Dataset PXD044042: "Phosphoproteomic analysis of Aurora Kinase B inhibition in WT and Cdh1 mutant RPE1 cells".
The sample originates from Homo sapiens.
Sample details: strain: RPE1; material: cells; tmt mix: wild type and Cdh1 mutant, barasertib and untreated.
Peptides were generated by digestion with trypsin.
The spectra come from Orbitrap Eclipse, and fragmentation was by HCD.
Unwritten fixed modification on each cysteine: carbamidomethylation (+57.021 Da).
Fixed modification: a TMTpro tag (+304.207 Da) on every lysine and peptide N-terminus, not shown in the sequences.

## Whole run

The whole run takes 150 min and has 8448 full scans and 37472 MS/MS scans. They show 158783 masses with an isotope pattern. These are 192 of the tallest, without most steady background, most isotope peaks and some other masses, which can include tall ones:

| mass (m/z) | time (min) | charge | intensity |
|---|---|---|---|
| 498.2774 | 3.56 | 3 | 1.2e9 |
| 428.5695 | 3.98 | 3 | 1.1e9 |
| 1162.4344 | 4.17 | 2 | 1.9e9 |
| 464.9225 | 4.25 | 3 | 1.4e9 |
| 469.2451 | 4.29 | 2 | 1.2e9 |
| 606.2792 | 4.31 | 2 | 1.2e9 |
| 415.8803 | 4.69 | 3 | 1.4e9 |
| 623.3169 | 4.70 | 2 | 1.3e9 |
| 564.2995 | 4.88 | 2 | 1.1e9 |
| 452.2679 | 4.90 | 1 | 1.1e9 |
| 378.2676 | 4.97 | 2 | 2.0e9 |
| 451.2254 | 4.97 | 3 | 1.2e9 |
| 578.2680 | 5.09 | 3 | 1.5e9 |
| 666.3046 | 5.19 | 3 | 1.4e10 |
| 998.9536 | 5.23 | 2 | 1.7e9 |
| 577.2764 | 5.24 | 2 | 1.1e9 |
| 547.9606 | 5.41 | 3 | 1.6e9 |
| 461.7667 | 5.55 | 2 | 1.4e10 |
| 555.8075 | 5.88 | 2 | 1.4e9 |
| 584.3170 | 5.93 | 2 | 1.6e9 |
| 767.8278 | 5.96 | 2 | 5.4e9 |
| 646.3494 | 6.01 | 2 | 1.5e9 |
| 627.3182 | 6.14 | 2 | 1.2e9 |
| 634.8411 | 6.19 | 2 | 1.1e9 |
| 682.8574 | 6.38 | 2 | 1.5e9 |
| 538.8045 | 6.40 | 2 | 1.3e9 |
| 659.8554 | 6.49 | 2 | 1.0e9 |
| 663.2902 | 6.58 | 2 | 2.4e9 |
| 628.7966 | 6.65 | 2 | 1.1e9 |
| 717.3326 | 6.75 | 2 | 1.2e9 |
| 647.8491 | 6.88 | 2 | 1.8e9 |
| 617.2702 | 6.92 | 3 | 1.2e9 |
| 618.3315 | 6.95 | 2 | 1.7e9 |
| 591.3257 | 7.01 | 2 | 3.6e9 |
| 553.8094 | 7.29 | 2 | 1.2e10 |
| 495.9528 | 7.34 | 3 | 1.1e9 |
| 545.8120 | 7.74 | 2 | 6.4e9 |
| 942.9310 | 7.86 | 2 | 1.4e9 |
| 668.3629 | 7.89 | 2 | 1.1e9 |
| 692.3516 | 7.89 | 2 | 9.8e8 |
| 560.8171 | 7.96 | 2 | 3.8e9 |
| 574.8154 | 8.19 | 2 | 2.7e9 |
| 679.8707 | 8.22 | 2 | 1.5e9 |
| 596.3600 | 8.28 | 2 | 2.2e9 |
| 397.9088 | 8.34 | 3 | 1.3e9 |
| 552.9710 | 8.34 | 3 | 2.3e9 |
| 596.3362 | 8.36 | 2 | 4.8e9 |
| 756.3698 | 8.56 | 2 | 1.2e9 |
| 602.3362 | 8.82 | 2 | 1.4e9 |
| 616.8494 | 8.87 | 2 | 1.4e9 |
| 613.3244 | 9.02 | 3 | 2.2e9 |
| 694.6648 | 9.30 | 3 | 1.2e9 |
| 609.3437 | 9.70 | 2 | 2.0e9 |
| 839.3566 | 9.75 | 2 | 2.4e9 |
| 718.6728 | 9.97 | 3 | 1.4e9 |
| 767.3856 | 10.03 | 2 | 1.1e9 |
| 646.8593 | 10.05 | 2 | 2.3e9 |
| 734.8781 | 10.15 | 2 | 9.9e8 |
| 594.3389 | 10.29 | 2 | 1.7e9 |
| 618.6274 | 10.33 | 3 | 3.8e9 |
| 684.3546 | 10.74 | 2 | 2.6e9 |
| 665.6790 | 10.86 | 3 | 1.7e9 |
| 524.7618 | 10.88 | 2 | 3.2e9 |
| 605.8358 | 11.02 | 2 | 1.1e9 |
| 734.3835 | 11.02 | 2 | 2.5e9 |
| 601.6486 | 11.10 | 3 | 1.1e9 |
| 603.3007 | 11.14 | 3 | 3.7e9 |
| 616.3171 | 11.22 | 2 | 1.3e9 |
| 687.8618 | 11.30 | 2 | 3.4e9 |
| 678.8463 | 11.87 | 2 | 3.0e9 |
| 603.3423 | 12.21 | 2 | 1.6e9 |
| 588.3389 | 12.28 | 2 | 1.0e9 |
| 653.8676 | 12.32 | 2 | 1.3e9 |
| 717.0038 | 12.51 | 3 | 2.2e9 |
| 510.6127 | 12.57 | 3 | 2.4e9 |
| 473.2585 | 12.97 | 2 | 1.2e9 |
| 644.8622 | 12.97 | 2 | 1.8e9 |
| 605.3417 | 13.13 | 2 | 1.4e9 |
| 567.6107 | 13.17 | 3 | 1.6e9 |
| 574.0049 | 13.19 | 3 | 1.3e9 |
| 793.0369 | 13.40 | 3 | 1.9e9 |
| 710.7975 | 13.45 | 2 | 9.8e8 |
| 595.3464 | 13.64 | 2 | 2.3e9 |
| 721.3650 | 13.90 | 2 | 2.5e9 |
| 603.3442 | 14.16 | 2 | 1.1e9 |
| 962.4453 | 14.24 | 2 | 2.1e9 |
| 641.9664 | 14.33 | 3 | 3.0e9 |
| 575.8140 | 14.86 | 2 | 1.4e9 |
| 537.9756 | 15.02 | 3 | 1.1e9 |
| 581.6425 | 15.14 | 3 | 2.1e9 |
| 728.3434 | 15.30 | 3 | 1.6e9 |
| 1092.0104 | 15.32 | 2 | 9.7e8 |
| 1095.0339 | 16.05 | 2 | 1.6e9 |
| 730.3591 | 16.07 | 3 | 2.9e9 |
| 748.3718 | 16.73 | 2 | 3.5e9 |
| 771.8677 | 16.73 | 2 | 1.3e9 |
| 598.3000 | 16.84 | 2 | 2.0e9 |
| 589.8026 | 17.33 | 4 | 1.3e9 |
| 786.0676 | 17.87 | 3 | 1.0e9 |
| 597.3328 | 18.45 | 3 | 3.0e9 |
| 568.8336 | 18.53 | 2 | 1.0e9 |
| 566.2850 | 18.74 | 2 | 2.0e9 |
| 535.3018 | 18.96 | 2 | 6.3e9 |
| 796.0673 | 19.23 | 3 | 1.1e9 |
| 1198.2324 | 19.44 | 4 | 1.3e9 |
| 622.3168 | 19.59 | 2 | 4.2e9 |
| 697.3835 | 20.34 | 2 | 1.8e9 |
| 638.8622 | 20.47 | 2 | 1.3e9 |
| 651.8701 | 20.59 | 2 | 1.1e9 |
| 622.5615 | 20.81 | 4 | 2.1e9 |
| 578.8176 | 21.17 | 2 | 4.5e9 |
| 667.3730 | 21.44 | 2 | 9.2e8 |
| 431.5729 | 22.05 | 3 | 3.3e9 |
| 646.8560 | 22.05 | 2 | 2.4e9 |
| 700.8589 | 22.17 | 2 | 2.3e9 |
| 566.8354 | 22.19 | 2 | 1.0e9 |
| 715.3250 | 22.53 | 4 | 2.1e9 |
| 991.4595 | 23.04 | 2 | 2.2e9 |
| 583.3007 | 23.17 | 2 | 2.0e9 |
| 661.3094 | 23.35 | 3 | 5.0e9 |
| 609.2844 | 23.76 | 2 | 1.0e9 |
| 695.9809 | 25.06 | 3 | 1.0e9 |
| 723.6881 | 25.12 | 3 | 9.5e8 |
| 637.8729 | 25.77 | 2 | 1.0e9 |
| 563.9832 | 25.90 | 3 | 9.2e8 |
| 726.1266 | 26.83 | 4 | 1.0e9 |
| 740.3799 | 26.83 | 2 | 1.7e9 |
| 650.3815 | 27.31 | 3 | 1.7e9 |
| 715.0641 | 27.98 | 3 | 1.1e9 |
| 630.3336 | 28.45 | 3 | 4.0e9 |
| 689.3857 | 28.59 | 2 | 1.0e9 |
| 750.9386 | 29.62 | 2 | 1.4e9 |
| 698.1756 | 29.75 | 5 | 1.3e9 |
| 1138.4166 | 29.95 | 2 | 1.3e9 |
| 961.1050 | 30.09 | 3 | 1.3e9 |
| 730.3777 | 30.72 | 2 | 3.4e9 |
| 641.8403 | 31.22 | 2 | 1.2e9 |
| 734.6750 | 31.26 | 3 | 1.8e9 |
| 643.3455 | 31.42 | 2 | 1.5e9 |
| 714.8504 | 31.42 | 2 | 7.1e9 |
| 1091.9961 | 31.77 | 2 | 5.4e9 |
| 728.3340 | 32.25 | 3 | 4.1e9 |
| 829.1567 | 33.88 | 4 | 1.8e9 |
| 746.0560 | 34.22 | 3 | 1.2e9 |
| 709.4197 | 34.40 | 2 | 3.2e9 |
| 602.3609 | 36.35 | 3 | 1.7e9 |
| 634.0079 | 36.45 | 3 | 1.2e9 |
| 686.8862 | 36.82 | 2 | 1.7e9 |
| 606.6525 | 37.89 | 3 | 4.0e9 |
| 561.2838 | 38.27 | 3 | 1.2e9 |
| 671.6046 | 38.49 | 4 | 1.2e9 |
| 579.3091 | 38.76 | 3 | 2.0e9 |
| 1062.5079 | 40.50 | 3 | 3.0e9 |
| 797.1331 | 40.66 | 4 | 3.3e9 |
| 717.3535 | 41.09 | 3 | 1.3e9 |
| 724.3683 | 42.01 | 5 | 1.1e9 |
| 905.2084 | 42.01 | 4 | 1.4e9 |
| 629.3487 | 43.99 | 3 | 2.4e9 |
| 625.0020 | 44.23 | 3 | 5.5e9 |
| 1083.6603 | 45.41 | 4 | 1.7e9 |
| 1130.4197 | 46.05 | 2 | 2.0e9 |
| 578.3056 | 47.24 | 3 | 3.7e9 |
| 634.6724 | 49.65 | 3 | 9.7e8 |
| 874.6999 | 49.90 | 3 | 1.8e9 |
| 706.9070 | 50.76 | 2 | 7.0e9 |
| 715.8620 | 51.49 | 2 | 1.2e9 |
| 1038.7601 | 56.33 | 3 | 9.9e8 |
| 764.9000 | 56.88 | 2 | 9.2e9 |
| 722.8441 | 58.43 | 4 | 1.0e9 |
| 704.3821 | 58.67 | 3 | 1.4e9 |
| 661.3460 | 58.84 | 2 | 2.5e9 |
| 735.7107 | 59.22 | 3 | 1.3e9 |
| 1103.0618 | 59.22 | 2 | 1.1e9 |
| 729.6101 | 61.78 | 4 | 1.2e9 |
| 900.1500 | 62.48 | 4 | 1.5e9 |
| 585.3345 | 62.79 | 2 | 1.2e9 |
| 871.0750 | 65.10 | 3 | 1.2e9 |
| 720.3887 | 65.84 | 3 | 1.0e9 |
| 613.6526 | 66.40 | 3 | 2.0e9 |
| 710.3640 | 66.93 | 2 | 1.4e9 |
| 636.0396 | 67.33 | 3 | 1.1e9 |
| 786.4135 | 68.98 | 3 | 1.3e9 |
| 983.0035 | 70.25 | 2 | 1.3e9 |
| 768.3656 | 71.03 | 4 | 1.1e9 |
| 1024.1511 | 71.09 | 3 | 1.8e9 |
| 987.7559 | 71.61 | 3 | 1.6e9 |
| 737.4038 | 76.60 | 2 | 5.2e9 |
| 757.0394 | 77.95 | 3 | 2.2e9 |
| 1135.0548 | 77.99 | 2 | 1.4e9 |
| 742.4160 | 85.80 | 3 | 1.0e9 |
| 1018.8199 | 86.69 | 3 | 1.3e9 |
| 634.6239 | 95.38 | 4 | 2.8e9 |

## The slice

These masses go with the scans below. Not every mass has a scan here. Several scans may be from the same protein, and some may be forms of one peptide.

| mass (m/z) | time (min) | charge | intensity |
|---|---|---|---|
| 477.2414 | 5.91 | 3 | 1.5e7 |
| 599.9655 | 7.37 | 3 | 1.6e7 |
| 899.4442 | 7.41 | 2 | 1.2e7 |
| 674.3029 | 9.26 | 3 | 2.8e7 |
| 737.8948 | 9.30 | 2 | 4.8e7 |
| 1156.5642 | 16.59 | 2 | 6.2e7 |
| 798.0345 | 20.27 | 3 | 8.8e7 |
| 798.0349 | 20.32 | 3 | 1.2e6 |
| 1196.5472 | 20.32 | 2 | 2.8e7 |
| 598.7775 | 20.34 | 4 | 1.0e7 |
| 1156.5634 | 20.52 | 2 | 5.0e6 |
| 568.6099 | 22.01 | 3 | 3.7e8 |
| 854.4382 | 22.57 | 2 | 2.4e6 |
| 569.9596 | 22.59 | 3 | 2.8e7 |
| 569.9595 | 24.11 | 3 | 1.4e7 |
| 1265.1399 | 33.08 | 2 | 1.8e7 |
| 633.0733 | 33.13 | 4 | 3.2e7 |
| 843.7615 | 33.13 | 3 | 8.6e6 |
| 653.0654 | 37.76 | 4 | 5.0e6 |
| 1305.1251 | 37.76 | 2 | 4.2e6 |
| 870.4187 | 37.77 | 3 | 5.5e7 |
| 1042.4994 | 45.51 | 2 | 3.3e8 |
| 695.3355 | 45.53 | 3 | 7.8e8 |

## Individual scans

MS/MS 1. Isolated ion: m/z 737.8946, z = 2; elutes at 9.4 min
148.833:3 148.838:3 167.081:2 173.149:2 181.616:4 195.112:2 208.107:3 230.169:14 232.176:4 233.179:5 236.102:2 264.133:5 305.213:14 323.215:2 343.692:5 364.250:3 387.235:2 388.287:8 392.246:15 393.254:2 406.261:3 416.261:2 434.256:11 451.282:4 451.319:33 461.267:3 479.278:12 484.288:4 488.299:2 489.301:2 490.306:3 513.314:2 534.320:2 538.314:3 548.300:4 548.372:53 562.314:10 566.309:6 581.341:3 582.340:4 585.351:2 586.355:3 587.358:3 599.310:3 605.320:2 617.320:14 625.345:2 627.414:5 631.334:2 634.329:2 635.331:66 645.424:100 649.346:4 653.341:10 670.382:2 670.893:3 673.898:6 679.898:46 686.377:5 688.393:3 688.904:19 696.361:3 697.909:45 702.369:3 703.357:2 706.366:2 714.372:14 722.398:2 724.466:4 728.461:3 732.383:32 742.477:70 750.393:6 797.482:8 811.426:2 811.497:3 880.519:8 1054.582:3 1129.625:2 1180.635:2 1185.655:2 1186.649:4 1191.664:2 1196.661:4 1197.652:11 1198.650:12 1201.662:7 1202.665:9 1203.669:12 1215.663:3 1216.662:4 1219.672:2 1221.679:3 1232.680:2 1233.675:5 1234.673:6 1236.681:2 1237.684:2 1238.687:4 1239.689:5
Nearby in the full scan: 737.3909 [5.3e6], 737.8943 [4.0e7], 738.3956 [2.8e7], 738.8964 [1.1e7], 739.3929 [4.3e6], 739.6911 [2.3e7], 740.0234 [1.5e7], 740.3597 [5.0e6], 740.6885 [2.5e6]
What each peak is: 451.32 y1, 548.37 y2, 645.42 y3, 742.48 y4, 392.25 b1, 479.28 b2, 566.31 b3, 627.41 y3-H2O, 724.47 y4-H2O, 811.50 y5-H3PO4, 461.27 b2-H2O, 548.30 b3-H2O, 635.33 b4-H3PO4, 732.38 b5-H3PO4, 364.25 a1, 451.28 a2, 538.31 a3, 688.90 prec-H3PO4^2+, 195.11 internal-PP, 305.21 intact tag
Suggested sequence: SSSS(ph)PPPK [99%]
From: Serine/arginine repetitive matrix protein 2 (SRRM2, Q9UQ35)

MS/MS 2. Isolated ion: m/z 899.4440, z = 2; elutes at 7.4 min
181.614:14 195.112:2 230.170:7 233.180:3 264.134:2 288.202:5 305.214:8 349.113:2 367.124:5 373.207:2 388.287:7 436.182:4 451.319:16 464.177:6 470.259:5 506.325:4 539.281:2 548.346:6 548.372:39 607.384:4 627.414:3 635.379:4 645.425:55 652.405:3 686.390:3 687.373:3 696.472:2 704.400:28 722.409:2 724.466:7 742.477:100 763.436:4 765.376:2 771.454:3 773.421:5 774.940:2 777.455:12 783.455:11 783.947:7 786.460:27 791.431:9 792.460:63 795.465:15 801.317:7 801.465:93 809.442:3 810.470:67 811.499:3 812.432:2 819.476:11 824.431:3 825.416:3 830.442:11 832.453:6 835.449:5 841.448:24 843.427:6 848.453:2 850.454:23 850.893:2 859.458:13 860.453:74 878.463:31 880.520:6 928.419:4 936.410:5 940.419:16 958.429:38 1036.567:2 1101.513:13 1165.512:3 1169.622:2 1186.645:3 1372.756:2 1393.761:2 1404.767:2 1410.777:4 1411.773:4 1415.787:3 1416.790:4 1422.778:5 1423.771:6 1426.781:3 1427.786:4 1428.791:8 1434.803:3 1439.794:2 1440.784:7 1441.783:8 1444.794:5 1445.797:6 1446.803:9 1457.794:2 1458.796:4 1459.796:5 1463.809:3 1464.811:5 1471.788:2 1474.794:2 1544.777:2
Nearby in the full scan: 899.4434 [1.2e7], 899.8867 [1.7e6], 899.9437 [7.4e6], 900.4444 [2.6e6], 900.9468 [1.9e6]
Relative to scan 1, the neutral mass is about 323.10 Da heavier. Recurring here: that scan's y1, y2, y3 and y4.
What each peak is: 451.32 y1, 548.37 y2, 645.43 y3, 742.48 y4, 548.35 b2, 635.38 b3, 722.41 b4, 627.41 y3-H2O, 724.47 y4-H2O, 811.50 y5-H3PO4, 704.40 b4-H2O, 791.43 b5-H3PO4, 958.43 b6-H3PO4, 607.38 a3, 850.45 prec-H3PO4^2+, 305.21 intact tag
Suggested sequence: SRSSS(ph)S(ph)PPPK [95%]
From: Serine/arginine repetitive matrix protein 2 (SRRM2, Q9UQ35)

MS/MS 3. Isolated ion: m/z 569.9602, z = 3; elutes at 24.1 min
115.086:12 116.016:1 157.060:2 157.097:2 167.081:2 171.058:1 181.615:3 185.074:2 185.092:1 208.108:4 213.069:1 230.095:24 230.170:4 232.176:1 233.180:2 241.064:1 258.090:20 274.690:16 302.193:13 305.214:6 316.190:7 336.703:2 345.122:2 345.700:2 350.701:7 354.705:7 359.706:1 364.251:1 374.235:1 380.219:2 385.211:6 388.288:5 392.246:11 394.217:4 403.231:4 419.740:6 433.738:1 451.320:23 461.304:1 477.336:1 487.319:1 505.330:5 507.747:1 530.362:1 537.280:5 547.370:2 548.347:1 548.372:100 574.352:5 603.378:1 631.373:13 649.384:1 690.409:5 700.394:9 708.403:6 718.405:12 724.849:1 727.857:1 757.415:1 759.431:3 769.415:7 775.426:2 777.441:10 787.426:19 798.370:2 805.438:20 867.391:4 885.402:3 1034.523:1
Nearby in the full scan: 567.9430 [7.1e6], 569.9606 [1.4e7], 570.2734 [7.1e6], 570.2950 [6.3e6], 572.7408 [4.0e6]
What each peak is: 451.32 y1, 548.37 y2, 274.69 y2^2+, 708.40 y3, 354.71 y3^2+, 403.23 y4^2+, 392.25 b1, 505.33 b2, 530.36 y2-H2O, 487.32 b2-H2O, 574.35 b3-H3PO4, 631.37 b4-H3PO4, 718.41 b5-H3PO4, 798.37 b5-H2O, 805.44 b6-H3PO4, 885.40 b6-H2O, 364.25 a1, 477.34 a2, 157.10 internal-SP-CO, 167.08 internal-SP-H2O, 185.09 internal-SP, 230.10 internal-PC-CO, 258.09 internal-PC, 345.12 internal-SPC, 305.21 intact tag
Suggested sequence: SLS(ph)GSSPCPK [90%] / SLSGS(ph)SPCPK [5%]
Same sequence; the site is what is uncertain.
From: Serine/arginine repetitive matrix protein 2 (SRRM2, Q9UQ35)

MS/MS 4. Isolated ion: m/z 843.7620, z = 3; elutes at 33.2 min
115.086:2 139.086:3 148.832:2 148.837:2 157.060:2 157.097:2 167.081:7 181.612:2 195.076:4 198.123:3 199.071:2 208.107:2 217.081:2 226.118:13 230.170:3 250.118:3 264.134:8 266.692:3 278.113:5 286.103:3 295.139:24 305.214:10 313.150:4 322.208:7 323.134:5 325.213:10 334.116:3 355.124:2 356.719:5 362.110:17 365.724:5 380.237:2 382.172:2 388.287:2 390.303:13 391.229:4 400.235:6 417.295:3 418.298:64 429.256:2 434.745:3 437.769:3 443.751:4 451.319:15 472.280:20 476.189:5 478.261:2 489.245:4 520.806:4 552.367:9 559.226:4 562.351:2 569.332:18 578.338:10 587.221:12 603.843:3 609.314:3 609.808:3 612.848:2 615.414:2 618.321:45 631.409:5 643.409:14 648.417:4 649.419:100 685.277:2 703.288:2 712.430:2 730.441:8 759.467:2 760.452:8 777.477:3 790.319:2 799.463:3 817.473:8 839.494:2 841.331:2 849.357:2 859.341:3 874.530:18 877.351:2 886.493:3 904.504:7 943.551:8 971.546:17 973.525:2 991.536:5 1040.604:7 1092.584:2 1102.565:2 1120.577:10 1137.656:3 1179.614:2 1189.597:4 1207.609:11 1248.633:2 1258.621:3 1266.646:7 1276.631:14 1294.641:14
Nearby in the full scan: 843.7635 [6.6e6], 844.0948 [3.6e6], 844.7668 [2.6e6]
What each peak is: 451.32 y1, 552.37 y2, 649.42 y3, 325.21 y3^2+, 777.48 y4, 874.53 y5, 437.77 y5^2+, 618.32 y8^2+, 418.30 b1, 643.41 b3, 730.44 b4, 817.47 b5, 904.50 b6, 991.54 b7, 1120.58 b8, 1207.61 b9, 1294.64 b10, 631.41 y3-H2O, 759.47 y4-H2O, 760.45 y4-NH3, 380.24 y4-H2O^2+, 429.26 y5-NH3^2+, 943.55 y6-H3PO4, 472.28 y6-H3PO4^2+, 1040.60 y7-H3PO4, 520.81 y7-H3PO4^2+, 1137.66 y8-H3PO4, 569.33 y8-H3PO4^2+, 609.31 y8-H2O^2+, 609.81 y8-NH3^2+, 612.85 y9-H3PO4^2+, 712.43 b4-H2O, 799.46 b5-H2O, 886.49 b6-H2O, 973.53 b7-H2O, 1102.57 b8-H2O, 1189.60 b9-H2O, 1276.63 b10-H2O, 390.30 a1, 615.41 a3, 1092.58 a8, 1179.61 a9, 1266.65 a10, 198.12 internal-PQ-CO, 199.07 internal-SE-H2O, 217.08 internal-SE, 226.12 internal-PQ, 295.14 internal-PQS-H2O, 313.15 internal-PQS, 362.11 internal-PPS(ph), 587.22 internal-PPS(ph)PQ, 305.21 intact tag
Suggested sequence: LPQSSSSESSPPS(ph)PQPTK [99%]
From: Serine/arginine repetitive matrix protein 2 (SRRM2, Q9UQ35)

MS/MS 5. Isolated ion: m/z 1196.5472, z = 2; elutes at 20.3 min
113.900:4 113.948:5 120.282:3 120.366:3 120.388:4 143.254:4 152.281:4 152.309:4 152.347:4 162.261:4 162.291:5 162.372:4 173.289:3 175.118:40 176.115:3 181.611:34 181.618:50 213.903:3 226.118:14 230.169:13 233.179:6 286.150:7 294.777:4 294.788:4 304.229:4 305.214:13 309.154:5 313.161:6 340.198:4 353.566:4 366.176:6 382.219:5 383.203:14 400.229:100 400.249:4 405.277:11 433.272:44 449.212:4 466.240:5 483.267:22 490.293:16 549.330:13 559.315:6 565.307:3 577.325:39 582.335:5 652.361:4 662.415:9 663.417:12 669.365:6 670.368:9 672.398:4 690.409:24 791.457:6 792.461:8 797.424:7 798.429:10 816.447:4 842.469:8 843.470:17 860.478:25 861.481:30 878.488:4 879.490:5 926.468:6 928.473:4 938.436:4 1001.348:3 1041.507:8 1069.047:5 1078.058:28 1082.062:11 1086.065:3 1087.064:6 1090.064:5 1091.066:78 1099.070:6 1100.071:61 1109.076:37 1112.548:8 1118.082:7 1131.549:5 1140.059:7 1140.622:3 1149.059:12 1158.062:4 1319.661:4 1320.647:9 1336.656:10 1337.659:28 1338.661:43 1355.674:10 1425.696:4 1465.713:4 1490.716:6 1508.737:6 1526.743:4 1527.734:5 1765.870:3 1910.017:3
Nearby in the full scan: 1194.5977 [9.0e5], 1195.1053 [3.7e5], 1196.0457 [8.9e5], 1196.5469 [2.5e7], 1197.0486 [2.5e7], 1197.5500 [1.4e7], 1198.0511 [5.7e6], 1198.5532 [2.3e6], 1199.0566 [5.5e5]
What each peak is: 175.12 y1, 400.23 y3, 433.27 b1, 490.29 b2, 577.33 b3, 690.41 b4, 791.46 b5, 286.15 y2-NH3, 382.22 y3-H2O, 383.20 y3-NH3, 483.27 y4-H3PO4, 582.34 y5-H3PO4, 669.37 y6-H3PO4, 797.42 y7-H3PO4, 926.47 y8-H3PO4, 1336.66 y12-H3PO4, 559.32 b3-H2O, 672.40 b4-H2O, 860.48 b6-H3PO4, 405.28 a1, 549.33 a3, 662.42 a4, 305.21 intact tag
Suggested sequence: QGSITS(ph)PQANEQSVT(ph)PQR [98%]
From: Serine/arginine repetitive matrix protein 2 (SRRM2, Q9UQ35)

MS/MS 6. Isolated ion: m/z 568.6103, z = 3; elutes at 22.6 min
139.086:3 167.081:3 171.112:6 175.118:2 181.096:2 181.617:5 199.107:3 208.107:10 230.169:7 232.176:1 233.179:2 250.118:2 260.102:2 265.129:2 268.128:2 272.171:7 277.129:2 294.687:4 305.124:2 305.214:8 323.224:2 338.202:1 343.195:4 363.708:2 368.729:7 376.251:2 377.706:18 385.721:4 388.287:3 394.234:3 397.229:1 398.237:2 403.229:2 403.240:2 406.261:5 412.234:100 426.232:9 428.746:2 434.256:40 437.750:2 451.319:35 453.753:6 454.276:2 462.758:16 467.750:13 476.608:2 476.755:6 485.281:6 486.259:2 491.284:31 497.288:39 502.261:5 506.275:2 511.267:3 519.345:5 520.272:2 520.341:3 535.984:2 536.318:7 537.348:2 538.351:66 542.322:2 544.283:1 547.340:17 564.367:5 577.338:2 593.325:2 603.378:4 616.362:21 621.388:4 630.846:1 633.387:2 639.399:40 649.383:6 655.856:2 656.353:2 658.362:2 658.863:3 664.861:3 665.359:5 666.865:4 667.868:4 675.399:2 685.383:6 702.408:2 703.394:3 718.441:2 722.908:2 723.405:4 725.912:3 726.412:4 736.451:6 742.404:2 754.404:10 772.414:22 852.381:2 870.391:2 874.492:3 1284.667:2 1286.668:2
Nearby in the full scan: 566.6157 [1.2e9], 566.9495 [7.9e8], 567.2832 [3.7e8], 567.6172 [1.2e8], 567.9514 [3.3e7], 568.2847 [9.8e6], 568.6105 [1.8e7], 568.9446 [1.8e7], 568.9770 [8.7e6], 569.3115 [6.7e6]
What each peak is: 451.32 y1, 538.35 y2, 639.40 y3, 736.45 y4, 368.73 y4^2+, 434.26 b1, 547.34 b2, 520.34 y2-H2O, 621.39 y3-H2O, 718.44 y4-H2O, 403.24 y5-H3PO4^2+, 616.36 b3-H3PO4, 703.39 b4-H3PO4, 870.39 b5-H3PO4, 406.26 a1, 519.35 a2, 305.21 intact tag
Suggested sequence: EIS(ph)SS(ph)PTSK [75%] / EISS(ph)S(ph)PTSK [25%]
Same sequence; the site is what is uncertain.
From: Serine/arginine repetitive matrix protein 2 (SRRM2, Q9UQ35)

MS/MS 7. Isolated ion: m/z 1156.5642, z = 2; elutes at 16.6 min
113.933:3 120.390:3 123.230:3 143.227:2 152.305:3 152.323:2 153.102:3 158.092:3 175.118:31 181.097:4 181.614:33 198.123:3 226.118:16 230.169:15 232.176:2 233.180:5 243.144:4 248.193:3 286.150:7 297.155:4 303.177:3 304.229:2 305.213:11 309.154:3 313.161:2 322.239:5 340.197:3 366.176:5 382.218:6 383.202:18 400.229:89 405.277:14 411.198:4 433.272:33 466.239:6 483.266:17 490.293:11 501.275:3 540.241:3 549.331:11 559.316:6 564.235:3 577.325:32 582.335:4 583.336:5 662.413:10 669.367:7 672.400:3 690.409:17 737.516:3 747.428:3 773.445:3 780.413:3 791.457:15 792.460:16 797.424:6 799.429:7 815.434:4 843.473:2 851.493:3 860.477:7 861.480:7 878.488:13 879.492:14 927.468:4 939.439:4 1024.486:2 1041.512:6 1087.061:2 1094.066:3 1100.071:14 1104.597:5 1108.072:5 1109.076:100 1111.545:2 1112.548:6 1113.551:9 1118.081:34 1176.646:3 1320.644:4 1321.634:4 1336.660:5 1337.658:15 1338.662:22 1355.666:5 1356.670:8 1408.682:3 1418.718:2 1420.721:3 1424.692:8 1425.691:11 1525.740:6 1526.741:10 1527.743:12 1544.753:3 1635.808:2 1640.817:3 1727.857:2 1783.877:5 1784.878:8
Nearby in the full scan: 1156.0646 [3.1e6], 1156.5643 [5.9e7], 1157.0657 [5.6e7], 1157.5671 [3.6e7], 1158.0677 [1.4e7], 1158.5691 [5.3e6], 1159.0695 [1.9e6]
Compared with scan 5, the neutral mass is about 79.97 Da lighter. The peaks in common include scan 5's b1, b2, b3, b4, b5, y1 and y3.
What each peak is: 175.12 y1, 303.18 y2, 400.23 y3, 433.27 b1, 490.29 b2, 577.33 b3, 690.41 b4, 791.46 b5, 878.49 b6, 158.09 y1-NH3, 286.15 y2-NH3, 382.22 y3-H2O, 383.20 y3-NH3, 483.27 y4-H3PO4, 582.34 y5-H3PO4, 669.37 y6-H3PO4, 797.42 y7-H3PO4, 1111.55 y10-H3PO4, 1336.66 y12-H3PO4, 559.32 b3-H2O, 672.40 b4-H2O, 773.45 b5-H2O, 860.48 b6-H2O, 405.28 a1, 549.33 a3, 662.41 a4, 198.12 internal-PQ-CO, 226.12 internal-PQ, 297.16 internal-PQA, 411.20 internal-PQAN, 540.24 internal-PQANE, 305.21 intact tag, 792.46 b5 isotope, 861.48 b6-H2O isotope, 879.49 b6 isotope
Suggested sequence: QGSITSPQANEQSVT(ph)PQR [90%] / QGSITSPQANEQS(ph)VTPQR [5%]
Same sequence; the site is what is uncertain.
From: Serine/arginine repetitive matrix protein 2 (SRRM2, Q9UQ35)

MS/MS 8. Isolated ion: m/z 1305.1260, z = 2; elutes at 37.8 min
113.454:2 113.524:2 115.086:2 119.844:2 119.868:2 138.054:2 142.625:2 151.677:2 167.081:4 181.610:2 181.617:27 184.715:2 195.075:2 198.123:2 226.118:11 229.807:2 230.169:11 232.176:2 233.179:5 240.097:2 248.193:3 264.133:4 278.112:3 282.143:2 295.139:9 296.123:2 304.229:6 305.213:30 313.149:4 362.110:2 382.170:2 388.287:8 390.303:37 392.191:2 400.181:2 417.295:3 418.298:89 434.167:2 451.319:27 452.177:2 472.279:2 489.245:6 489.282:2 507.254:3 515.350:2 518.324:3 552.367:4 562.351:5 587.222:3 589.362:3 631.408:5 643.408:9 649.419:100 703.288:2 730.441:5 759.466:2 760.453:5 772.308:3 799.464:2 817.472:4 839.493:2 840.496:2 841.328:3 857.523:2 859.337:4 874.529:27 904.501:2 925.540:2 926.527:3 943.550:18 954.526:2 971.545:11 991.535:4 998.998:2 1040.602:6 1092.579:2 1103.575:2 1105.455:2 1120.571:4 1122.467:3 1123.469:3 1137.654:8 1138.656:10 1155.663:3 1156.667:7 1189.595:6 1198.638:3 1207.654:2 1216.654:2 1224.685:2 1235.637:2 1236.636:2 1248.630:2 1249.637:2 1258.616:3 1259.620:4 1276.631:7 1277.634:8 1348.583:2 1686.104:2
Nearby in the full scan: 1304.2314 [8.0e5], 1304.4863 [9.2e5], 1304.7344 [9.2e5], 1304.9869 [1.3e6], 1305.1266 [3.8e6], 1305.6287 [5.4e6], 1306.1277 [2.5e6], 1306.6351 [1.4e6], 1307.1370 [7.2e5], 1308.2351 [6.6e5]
Relative to scan 4, the neutral mass is about 79.97 Da heavier. Recurring here: that scan's b5, b6, b7, b8, y1, y2, y3 and y5.
What each peak is: 451.32 y1, 552.37 y2, 649.42 y3, 874.53 y5, 1235.64 y8, 418.30 b1, 515.35 b2, 643.41 b3, 730.44 b4, 817.47 b5, 904.50 b6, 991.54 b7, 1120.57 b8, 631.41 y3-H2O, 759.47 y4-H2O, 760.45 y4-NH3, 943.55 y6-H3PO4, 1040.60 y7-H3PO4, 1137.65 y8-H3PO4, 1224.69 y9-H3PO4, 799.46 b5-H2O, 1189.60 b9-H3PO4, 1276.63 b10-H3PO4, 390.30 a1, 1092.58 a8, 198.12 internal-PQ-CO, 226.12 internal-PQ, 264.13 internal-SPP-H2O, 282.14 internal-SPP, 295.14 internal-PQS-H2O, 313.15 internal-PQS, 362.11 internal-PPS(ph), 400.18 internal-PQSS, 587.22 internal-PPS(ph)PQ, 305.21 intact tag, 1138.66 y8-H3PO4 isotope, 1236.64 y8 isotope, 1277.63 b10-H3PO4 isotope
Suggested sequence: LPQSSSSES(ph)SPPS(ph)PQPTK [90%] / LPQSSSSESS(ph)PPS(ph)PQPTK [5%]
Same sequence; the site is what is uncertain.
From: Serine/arginine repetitive matrix protein 2 (SRRM2, Q9UQ35)

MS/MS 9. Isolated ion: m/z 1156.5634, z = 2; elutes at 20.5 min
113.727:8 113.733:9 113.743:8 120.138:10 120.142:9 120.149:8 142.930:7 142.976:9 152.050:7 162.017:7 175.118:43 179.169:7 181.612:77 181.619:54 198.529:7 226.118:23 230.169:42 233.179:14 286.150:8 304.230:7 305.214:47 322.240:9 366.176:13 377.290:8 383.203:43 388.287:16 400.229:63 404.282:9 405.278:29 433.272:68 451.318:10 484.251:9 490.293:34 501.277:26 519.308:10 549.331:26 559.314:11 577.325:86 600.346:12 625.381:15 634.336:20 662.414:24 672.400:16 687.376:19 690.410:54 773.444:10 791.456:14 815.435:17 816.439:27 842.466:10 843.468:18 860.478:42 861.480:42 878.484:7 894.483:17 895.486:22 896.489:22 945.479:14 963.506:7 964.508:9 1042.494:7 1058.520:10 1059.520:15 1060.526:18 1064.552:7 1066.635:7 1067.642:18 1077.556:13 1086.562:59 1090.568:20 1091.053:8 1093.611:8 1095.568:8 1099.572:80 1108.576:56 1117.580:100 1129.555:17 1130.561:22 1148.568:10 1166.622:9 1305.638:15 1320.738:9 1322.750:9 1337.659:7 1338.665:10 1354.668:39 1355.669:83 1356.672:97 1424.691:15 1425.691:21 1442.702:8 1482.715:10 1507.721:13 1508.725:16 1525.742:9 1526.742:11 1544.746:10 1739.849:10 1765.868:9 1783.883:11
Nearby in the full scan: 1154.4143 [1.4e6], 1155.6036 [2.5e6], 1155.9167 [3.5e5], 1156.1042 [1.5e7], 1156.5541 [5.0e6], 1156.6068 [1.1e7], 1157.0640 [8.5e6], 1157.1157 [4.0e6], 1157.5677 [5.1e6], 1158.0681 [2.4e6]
The same precursor as scan 7, but 4 min later. A modification may sit on another residue here, which would move the fragments between the two sites. Recurring here: scan 7's b1, b2, b3, b4, b5, y1 and y3.
What each peak is: 175.12 y1, 400.23 y3, 501.28 y4, 600.35 y5, 687.38 y6, 815.44 y7, 1058.52 y9, 1129.56 y10, 1354.67 y12, 433.27 b1, 490.29 b2, 577.33 b3, 690.41 b4, 791.46 b5, 286.15 y2-NH3, 383.20 y3-NH3, 484.25 y4-NH3, 559.31 b3-H2O, 672.40 b4-H2O, 773.44 b5-H2O, 860.48 b6-H3PO4, 405.28 a1, 549.33 a3, 662.41 a4, 305.21 intact tag, 861.48 b6-H3PO4 isotope, 1130.56 y10 isotope
Suggested sequence: QGSITS(ph)PQANEQSVTPQR [99%]
From: Serine/arginine repetitive matrix protein 2 (SRRM2, Q9UQ35)

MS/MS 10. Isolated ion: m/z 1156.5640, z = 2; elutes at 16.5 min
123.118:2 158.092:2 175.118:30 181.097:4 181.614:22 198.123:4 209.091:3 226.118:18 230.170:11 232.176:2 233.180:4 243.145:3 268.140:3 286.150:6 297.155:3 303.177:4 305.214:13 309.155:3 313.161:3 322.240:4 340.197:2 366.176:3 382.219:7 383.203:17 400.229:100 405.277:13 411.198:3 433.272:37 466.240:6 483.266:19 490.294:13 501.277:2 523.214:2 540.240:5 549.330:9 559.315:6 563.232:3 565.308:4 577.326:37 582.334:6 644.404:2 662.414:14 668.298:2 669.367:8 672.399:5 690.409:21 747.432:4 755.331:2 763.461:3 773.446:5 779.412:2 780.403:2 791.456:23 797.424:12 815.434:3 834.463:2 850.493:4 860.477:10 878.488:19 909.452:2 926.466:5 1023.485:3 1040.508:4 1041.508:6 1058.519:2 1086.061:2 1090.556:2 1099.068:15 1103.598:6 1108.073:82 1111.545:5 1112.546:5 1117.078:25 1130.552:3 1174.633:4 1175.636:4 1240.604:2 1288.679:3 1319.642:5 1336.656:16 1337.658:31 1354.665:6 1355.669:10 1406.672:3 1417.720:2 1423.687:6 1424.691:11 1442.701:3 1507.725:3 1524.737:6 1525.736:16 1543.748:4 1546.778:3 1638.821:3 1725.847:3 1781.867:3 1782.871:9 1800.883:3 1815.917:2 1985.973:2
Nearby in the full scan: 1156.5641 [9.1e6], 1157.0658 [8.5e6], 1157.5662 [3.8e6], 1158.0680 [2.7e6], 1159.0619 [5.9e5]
The same precursor as scan 7 and at about the same time. The peaks in common include that scan's b2, b3, b4, b5, b6, y1, y2 and y3.
What each peak is: 175.12 y1, 303.18 y2, 400.23 y3, 433.27 b1, 490.29 b2, 577.33 b3, 690.41 b4, 791.46 b5, 878.49 b6, 1103.60 b8, 1174.63 b9, 1288.68 b10, 1417.72 b11, 158.09 y1-NH3, 286.15 y2-NH3, 382.22 y3-H2O, 383.20 y3-NH3, 483.27 y4-H3PO4, 563.23 y4-H2O, 582.33 y5-H3PO4, 669.37 y6-H3PO4, 797.42 y7-H3PO4, 926.47 y8-H3PO4, 1040.51 y9-H3PO4, 1111.55 y10-H3PO4, 1336.66 y12-H3PO4, 1423.69 y13-H3PO4, 1524.74 y14-H3PO4, 1781.87 y17-H3PO4, 559.32 b3-H2O, 672.40 b4-H2O, 773.45 b5-H2O, 860.48 b6-H2O, 405.28 a1, 549.33 a3, 662.41 a4, 763.46 a5, 850.49 a6, 198.12 internal-PQ-CO, 226.12 internal-PQ, 297.16 internal-PQA, 411.20 internal-PQAN, 540.24 internal-PQANE, 668.30 internal-PQANEQ, 305.21 intact tag, 1112.55 y10-H3PO4 isotope, 1175.64 b9 isotope
Suggested sequence: QGSITSPQANEQSVT(ph)PQR [98%]
From: Serine/arginine repetitive matrix protein 2 (SRRM2, Q9UQ35)

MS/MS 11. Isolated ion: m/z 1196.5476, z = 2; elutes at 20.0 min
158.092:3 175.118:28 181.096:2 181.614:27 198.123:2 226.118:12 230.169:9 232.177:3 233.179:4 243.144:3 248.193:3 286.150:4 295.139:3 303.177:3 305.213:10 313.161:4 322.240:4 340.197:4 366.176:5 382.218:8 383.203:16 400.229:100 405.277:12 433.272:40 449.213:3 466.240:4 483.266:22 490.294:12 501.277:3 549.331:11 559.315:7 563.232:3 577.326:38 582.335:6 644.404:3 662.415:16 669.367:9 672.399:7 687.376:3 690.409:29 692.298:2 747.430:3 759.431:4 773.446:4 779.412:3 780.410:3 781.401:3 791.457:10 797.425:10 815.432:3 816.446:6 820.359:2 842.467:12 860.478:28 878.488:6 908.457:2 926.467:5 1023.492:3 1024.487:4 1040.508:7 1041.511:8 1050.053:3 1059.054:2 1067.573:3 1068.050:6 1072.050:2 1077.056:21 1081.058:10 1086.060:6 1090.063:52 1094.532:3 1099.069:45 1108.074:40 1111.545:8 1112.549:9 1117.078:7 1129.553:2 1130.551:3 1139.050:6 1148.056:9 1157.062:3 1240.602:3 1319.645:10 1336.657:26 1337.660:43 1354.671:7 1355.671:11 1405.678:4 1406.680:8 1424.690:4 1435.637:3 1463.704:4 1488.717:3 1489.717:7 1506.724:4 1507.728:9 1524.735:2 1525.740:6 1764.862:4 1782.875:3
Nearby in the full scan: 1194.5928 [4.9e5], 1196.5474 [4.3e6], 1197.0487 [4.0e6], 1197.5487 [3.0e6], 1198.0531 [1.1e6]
Same precursor as scan 5 and at about the same time. Shared peaks include scan 5's b1, b2, b3, b4, b5, y1 and y3.
What each peak is: 175.12 y1, 303.18 y2, 400.23 y3, 433.27 b1, 490.29 b2, 577.33 b3, 690.41 b4, 791.46 b5, 158.09 y1-NH3, 286.15 y2-NH3, 382.22 y3-H2O, 383.20 y3-NH3, 483.27 y4-H3PO4, 563.23 y4-H2O, 582.34 y5-H3PO4, 669.37 y6-H3PO4, 797.43 y7-H3PO4, 926.47 y8-H3PO4, 1040.51 y9-H3PO4, 1111.55 y10-H3PO4, 1336.66 y12-H3PO4, 559.32 b3-H2O, 672.40 b4-H2O, 773.45 b5-H2O, 860.48 b6-H3PO4, 405.28 a1, 549.33 a3, 662.42 a4, 198.12 internal-PQ-CO, 226.12 internal-PQ, 305.21 intact tag, 1041.51 y9-H3PO4 isotope, 1112.55 y10-H3PO4 isotope
Suggested sequence: QGSITS(ph)PQANEQSVT(ph)PQR [98%]
From: Serine/arginine repetitive matrix protein 2 (SRRM2, Q9UQ35)

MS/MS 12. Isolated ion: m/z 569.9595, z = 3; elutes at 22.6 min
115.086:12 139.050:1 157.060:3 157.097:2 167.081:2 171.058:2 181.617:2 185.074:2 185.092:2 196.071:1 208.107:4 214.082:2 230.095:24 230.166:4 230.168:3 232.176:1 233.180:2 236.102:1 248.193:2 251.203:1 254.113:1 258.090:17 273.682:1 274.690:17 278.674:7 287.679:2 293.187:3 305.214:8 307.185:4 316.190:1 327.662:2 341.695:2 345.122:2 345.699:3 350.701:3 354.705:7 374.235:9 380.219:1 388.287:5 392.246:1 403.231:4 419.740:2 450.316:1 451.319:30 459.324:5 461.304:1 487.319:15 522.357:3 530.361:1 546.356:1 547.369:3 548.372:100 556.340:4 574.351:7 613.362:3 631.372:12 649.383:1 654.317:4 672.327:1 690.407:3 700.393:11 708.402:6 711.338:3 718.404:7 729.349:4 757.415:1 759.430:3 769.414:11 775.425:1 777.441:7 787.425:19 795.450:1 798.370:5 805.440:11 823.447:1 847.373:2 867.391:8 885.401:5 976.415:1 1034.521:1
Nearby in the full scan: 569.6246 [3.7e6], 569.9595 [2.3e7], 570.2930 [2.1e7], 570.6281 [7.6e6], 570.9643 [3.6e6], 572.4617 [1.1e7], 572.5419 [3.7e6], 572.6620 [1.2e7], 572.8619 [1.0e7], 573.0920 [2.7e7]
The same precursor as scan 3, but 2 min earlier. A modification may sit on another residue here, which would move the fragments between the two sites. Shared peaks include that scan's y1, y2, y2^2+, y3, y3^2+ and y4^2+.
What each peak is: 451.32 y1, 548.37 y2, 274.69 y2^2+, 708.40 y3, 354.71 y3^2+, 403.23 y4^2+, 672.33 b3, 729.35 b4, 530.36 y2-H2O, 487.32 b2-H3PO4, 574.35 b3-H3PO4, 654.32 b3-H2O, 631.37 b4-H3PO4, 711.34 b4-H2O, 718.40 b5-H3PO4, 798.37 b5-H2O, 885.40 b6-H2O, 157.10 internal-SP-CO, 167.08 internal-SP-H2O, 185.09 internal-SP, 230.10 internal-PC-CO, 258.09 internal-PC, 345.12 internal-SPC, 305.21 intact tag
Suggested sequence: S(ph)LSGSSPCPK [95%]
From: Serine/arginine repetitive matrix protein 2 (SRRM2, Q9UQ35)

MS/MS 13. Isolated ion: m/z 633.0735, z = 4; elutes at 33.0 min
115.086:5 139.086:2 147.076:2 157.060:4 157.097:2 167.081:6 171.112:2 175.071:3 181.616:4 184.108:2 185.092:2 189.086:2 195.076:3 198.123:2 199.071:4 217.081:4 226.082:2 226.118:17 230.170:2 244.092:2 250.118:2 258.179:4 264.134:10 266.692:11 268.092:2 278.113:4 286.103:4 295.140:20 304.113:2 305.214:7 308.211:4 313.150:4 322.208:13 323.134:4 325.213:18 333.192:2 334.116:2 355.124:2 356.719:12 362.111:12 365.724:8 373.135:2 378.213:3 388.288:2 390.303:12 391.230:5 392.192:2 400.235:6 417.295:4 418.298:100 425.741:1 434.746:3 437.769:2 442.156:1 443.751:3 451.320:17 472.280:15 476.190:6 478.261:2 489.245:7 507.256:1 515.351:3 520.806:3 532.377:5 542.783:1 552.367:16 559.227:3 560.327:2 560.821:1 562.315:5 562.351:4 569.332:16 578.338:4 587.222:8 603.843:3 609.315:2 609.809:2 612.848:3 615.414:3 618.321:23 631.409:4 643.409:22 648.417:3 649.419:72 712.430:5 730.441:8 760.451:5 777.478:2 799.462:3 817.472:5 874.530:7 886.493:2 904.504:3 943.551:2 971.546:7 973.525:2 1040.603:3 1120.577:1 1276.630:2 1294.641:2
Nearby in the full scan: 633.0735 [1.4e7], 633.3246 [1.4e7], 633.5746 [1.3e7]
Same neutral mass as scan 4, in a different charge state and at about the same time. The peaks in common include scan 4's y1, y2, y3, y3^2+, y4, y5, y5^2+ and y8^2+.
What each peak is: 451.32 y1, 552.37 y2, 649.42 y3, 325.21 y3^2+, 777.48 y4, 874.53 y5, 437.77 y5^2+, 618.32 y8^2+, 418.30 b1, 515.35 b2, 643.41 b3, 730.44 b4, 817.47 b5, 904.50 b6, 1120.58 b8, 1294.64 b10, 631.41 y3-H2O, 760.45 y4-NH3, 943.55 y6-H3PO4, 472.28 y6-H3PO4^2+, 1040.60 y7-H3PO4, 520.81 y7-H3PO4^2+, 569.33 y8-H3PO4^2+, 609.32 y8-H2O^2+, 609.81 y8-NH3^2+, 612.85 y9-H3PO4^2+, 712.43 b4-H2O, 799.46 b5-H2O, 886.49 b6-H2O, 973.53 b7-H2O, 1276.63 b10-H2O, 390.30 a1, 615.41 a3, 147.08 internal-SS-CO, 157.06 internal-SS-H2O, 157.10 internal-SP-CO, 167.08 internal-SP-H2O, 175.07 internal-SS, 185.09 internal-SP, 189.09 internal-SE-CO, 198.12 internal-PQ-CO, 199.07 internal-SE-H2O, 217.08 internal-SE, 226.12 internal-PQ, 286.10 internal-SSE-H2O, 295.14 internal-PQS-H2O, 304.11 internal-SSE, 313.15 internal-PQS, 362.11 internal-PPS(ph), 587.22 internal-PPS(ph)PQ, 305.21 intact tag
Suggested sequence: LPQSSSSESSPPS(ph)PQPTK [99%]
From: Serine/arginine repetitive matrix protein 2 (SRRM2, Q9UQ35)

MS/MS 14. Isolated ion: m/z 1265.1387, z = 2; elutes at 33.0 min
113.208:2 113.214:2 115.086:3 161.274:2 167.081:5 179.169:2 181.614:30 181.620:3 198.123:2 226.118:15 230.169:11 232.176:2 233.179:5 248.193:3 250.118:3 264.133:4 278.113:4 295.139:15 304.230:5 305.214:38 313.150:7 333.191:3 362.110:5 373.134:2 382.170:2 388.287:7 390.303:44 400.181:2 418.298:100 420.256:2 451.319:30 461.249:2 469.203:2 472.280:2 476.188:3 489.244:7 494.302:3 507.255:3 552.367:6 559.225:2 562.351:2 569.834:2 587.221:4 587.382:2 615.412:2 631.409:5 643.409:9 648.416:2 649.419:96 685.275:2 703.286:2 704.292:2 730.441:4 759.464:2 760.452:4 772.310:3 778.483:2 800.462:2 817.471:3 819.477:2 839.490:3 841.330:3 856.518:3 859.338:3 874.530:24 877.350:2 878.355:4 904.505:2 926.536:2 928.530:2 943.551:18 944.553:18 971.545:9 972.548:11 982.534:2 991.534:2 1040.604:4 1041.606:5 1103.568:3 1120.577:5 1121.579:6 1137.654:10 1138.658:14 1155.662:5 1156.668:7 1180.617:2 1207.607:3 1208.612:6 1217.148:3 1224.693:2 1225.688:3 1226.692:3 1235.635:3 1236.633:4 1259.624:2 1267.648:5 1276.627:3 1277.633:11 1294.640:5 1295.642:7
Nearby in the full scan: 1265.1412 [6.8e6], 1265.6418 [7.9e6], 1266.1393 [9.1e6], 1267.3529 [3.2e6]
Same neutral mass as scan 4, at another charge and at about the same time. Shared peaks include that scan's b7, b8, b9, b10, y1, y2, y3 and y5.
What each peak is: 451.32 y1, 552.37 y2, 649.42 y3, 874.53 y5, 1235.64 y8, 418.30 b1, 643.41 b3, 730.44 b4, 817.47 b5, 904.51 b6, 991.53 b7, 1120.58 b8, 1207.61 b9, 1294.64 b10, 631.41 y3-H2O, 759.46 y4-H2O, 760.45 y4-NH3, 856.52 y5-H2O, 943.55 y6-H3PO4, 1040.60 y7-H3PO4, 1137.65 y8-H3PO4, 1224.69 y9-H3PO4, 1276.63 b10-H2O, 390.30 a1, 615.41 a3, 198.12 internal-PQ-CO, 226.12 internal-PQ, 295.14 internal-PQS-H2O, 313.15 internal-PQS, 362.11 internal-PPS(ph), 400.18 internal-PQSS, 587.22 internal-PPS(ph)PQ, 305.21 intact tag, 944.55 y6-H3PO4 isotope, 1041.61 y7-H3PO4 isotope, 1121.58 b8 isotope, 1225.69 y9-H3PO4 isotope, 1226.69 y9-H3PO4 2nd isotope, 1236.63 y8 isotope, 1295.64 b10 isotope
Suggested sequence: LPQSSSSESSPPS(ph)PQPTK [99%]
From: Serine/arginine repetitive matrix protein 2 (SRRM2, Q9UQ35)

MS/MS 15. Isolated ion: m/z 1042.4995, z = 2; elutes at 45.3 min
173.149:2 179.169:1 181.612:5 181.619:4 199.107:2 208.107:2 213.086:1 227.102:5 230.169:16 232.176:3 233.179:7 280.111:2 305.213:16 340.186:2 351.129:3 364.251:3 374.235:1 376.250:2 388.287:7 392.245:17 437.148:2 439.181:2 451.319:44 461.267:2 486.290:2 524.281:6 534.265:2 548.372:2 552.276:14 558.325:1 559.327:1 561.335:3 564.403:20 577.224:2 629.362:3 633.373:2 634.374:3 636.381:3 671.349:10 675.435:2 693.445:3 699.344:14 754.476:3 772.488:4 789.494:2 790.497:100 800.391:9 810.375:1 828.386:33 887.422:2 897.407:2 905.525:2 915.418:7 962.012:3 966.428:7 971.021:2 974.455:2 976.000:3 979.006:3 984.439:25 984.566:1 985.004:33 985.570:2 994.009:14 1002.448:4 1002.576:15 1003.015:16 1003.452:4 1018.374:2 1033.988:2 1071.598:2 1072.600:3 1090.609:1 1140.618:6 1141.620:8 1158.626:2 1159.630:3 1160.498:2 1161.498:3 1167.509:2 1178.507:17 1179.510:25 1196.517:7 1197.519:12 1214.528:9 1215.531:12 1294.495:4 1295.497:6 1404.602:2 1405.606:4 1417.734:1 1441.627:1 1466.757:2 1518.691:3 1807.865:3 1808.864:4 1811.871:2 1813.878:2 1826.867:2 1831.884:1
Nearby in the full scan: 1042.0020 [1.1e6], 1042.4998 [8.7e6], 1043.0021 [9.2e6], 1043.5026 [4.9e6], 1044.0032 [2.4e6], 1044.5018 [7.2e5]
What each peak is: 451.32 y1, 564.40 y2, 693.45 y3, 790.50 y4, 905.53 y5, 1002.58 y6, 392.25 b1, 552.28 b2, 699.34 b3, 828.39 b4, 915.42 b5, 1294.50 b8, 675.44 y3-H2O, 772.49 y4-H2O, 984.57 y6-H2O, 1071.60 y7-H3PO4, 1158.63 y8-H3PO4, 534.27 b2-H2O, 810.38 b4-H2O, 897.41 b5-H2O, 984.44 b6-H3PO4, 1196.52 b8-H3PO4, 364.25 a1, 524.28 a2, 671.35 a3, 800.39 a4, 887.42 a5, 1033.99 prec-NH3^2+, 199.11 internal-PE-CO, 213.09 internal-PD, 227.10 internal-PE, 340.19 internal-PEL, 437.15 internal-CFE, 439.18 internal-PDPE, 305.21 intact tag, 985.57 y6-H2O isotope, 1072.60 y7-H3PO4 isotope
Suggested sequence: SCFESS(ph)PDPELK [99%]
From: Serine/arginine repetitive matrix protein 2 (SRRM2, Q9UQ35)

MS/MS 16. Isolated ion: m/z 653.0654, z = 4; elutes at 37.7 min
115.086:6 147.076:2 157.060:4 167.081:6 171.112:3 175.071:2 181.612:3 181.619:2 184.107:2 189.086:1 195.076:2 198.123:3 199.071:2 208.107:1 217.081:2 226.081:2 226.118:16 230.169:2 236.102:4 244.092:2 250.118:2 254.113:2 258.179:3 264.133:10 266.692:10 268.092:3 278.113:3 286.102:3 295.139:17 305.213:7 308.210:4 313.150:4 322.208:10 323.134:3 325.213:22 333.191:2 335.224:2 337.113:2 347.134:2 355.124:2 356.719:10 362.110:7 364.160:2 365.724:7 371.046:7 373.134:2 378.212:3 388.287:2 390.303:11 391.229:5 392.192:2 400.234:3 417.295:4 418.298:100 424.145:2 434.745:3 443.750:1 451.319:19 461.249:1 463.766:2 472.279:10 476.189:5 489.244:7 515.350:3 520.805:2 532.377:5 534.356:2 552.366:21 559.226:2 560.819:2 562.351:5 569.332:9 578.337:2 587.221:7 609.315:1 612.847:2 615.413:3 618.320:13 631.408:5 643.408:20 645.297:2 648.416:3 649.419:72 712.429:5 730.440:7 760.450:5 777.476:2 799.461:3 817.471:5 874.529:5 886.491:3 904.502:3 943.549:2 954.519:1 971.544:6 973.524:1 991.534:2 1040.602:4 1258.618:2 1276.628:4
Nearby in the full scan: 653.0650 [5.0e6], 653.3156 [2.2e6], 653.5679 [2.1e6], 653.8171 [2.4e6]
Same neutral mass as scan 8, in a different charge state and at about the same time. The peaks in common include scan 8's b4, b5, b6, b7, y1, y2, y3 and y5.
What each peak is: 451.32 y1, 552.37 y2, 649.42 y3, 325.21 y3^2+, 777.48 y4, 874.53 y5, 618.32 y8^2+, 418.30 b1, 515.35 b2, 643.41 b3, 730.44 b4, 817.47 b5, 904.50 b6, 991.53 b7, 534.36 y2-H2O, 631.41 y3-H2O, 760.45 y4-NH3, 943.55 y6-H3PO4, 472.28 y6-H3PO4^2+, 1040.60 y7-H3PO4, 520.81 y7-H3PO4^2+, 569.33 y8-H3PO4^2+, 609.32 y8-H2O^2+, 612.85 y9-H3PO4^2+, 712.43 b4-H2O, 799.46 b5-H2O, 886.49 b6-H2O, 973.52 b7-H2O, 1276.63 b10-H3PO4, 390.30 a1, 615.41 a3, 147.08 internal-SS-CO, 157.06 internal-SS-H2O, 175.07 internal-SS, 189.09 internal-SE-CO, 198.12 internal-PQ-CO, 199.07 internal-SE-H2O, 217.08 internal-SE, 226.12 internal-PQ, 295.14 internal-PQS-H2O, 313.15 internal-PQS, 362.11 internal-PPS(ph), 587.22 internal-PPS(ph)PQ, 305.21 intact tag
Suggested sequence: LPQSSSSES(ph)SPPS(ph)PQPTK [55%] / LPQSSSSESS(ph)PPS(ph)PQPTK [30%] / LPQSSSS(ph)ESSPPS(ph)PQPTK [5%] / LPQSSS(ph)SESSPPS(ph)PQPTK [5%]
Same sequence; the site is what is uncertain.
From: Serine/arginine repetitive matrix protein 2 (SRRM2, Q9UQ35)

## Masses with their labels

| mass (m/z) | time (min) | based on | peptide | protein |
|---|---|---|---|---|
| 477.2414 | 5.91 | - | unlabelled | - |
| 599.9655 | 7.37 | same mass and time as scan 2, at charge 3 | SRSSS(ph)S(ph)PPPK | SRRM2 |
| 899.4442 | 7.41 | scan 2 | SRSSS(ph)S(ph)PPPK | SRRM2 |
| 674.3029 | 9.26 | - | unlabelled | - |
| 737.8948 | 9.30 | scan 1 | SSSS(ph)PPPK | SRRM2 |
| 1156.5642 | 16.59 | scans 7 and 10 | QGSITSPQANEQSVT(ph)PQR | SRRM2 |
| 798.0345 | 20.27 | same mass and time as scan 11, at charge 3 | QGSITS(ph)PQANEQSVT(ph)PQR | SRRM2 |
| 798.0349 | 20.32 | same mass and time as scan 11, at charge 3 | QGSITS(ph)PQANEQSVT(ph)PQR | SRRM2 |
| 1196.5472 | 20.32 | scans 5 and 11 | QGSITS(ph)PQANEQSVT(ph)PQR | SRRM2 |
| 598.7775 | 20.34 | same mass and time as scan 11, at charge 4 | QGSITS(ph)PQANEQSVT(ph)PQR | SRRM2 |
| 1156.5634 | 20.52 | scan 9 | QGSITS(ph)PQANEQSVTPQR | SRRM2 |
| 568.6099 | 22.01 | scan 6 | EIS(ph)SS(ph)PTSK (site uncertain) | SRRM2 |
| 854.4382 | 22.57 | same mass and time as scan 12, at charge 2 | S(ph)LSGSSPCPK | SRRM2 |
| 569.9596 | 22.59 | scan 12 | S(ph)LSGSSPCPK | SRRM2 |
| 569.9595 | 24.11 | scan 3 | SLS(ph)GSSPCPK (site uncertain) | SRRM2 |
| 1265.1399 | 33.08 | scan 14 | LPQSSSSESSPPS(ph)PQPTK | SRRM2 |
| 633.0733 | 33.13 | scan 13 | LPQSSSSESSPPS(ph)PQPTK | SRRM2 |
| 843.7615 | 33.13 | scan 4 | LPQSSSSESSPPS(ph)PQPTK | SRRM2 |
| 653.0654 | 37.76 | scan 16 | LPQSSSSES(ph)SPPS(ph)PQPTK (site uncertain) | SRRM2 |
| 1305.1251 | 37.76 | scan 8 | LPQSSSSES(ph)SPPS(ph)PQPTK (site uncertain) | SRRM2 |
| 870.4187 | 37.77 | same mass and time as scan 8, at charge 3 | LPQSSSSES(ph)SPPS(ph)PQPTK (site uncertain) | SRRM2 |
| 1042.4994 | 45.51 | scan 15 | SCFESS(ph)PDPELK | SRRM2 |
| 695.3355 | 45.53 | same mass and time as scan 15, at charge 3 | SCFESS(ph)PDPELK | SRRM2 |

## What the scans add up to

- Scans 1, 2, 3, 4, 5, 6, 7, 8, 9, 10, 11, 12, 13, 14, 15 and 16: 7 peptides of Serine/arginine repetitive matrix protein 2 (SRRM2, Q9UQ35). These scans cover residues 412-429, 452-460, 778-787, 815-824, 852-869 and 871-882 of its 2752 residues.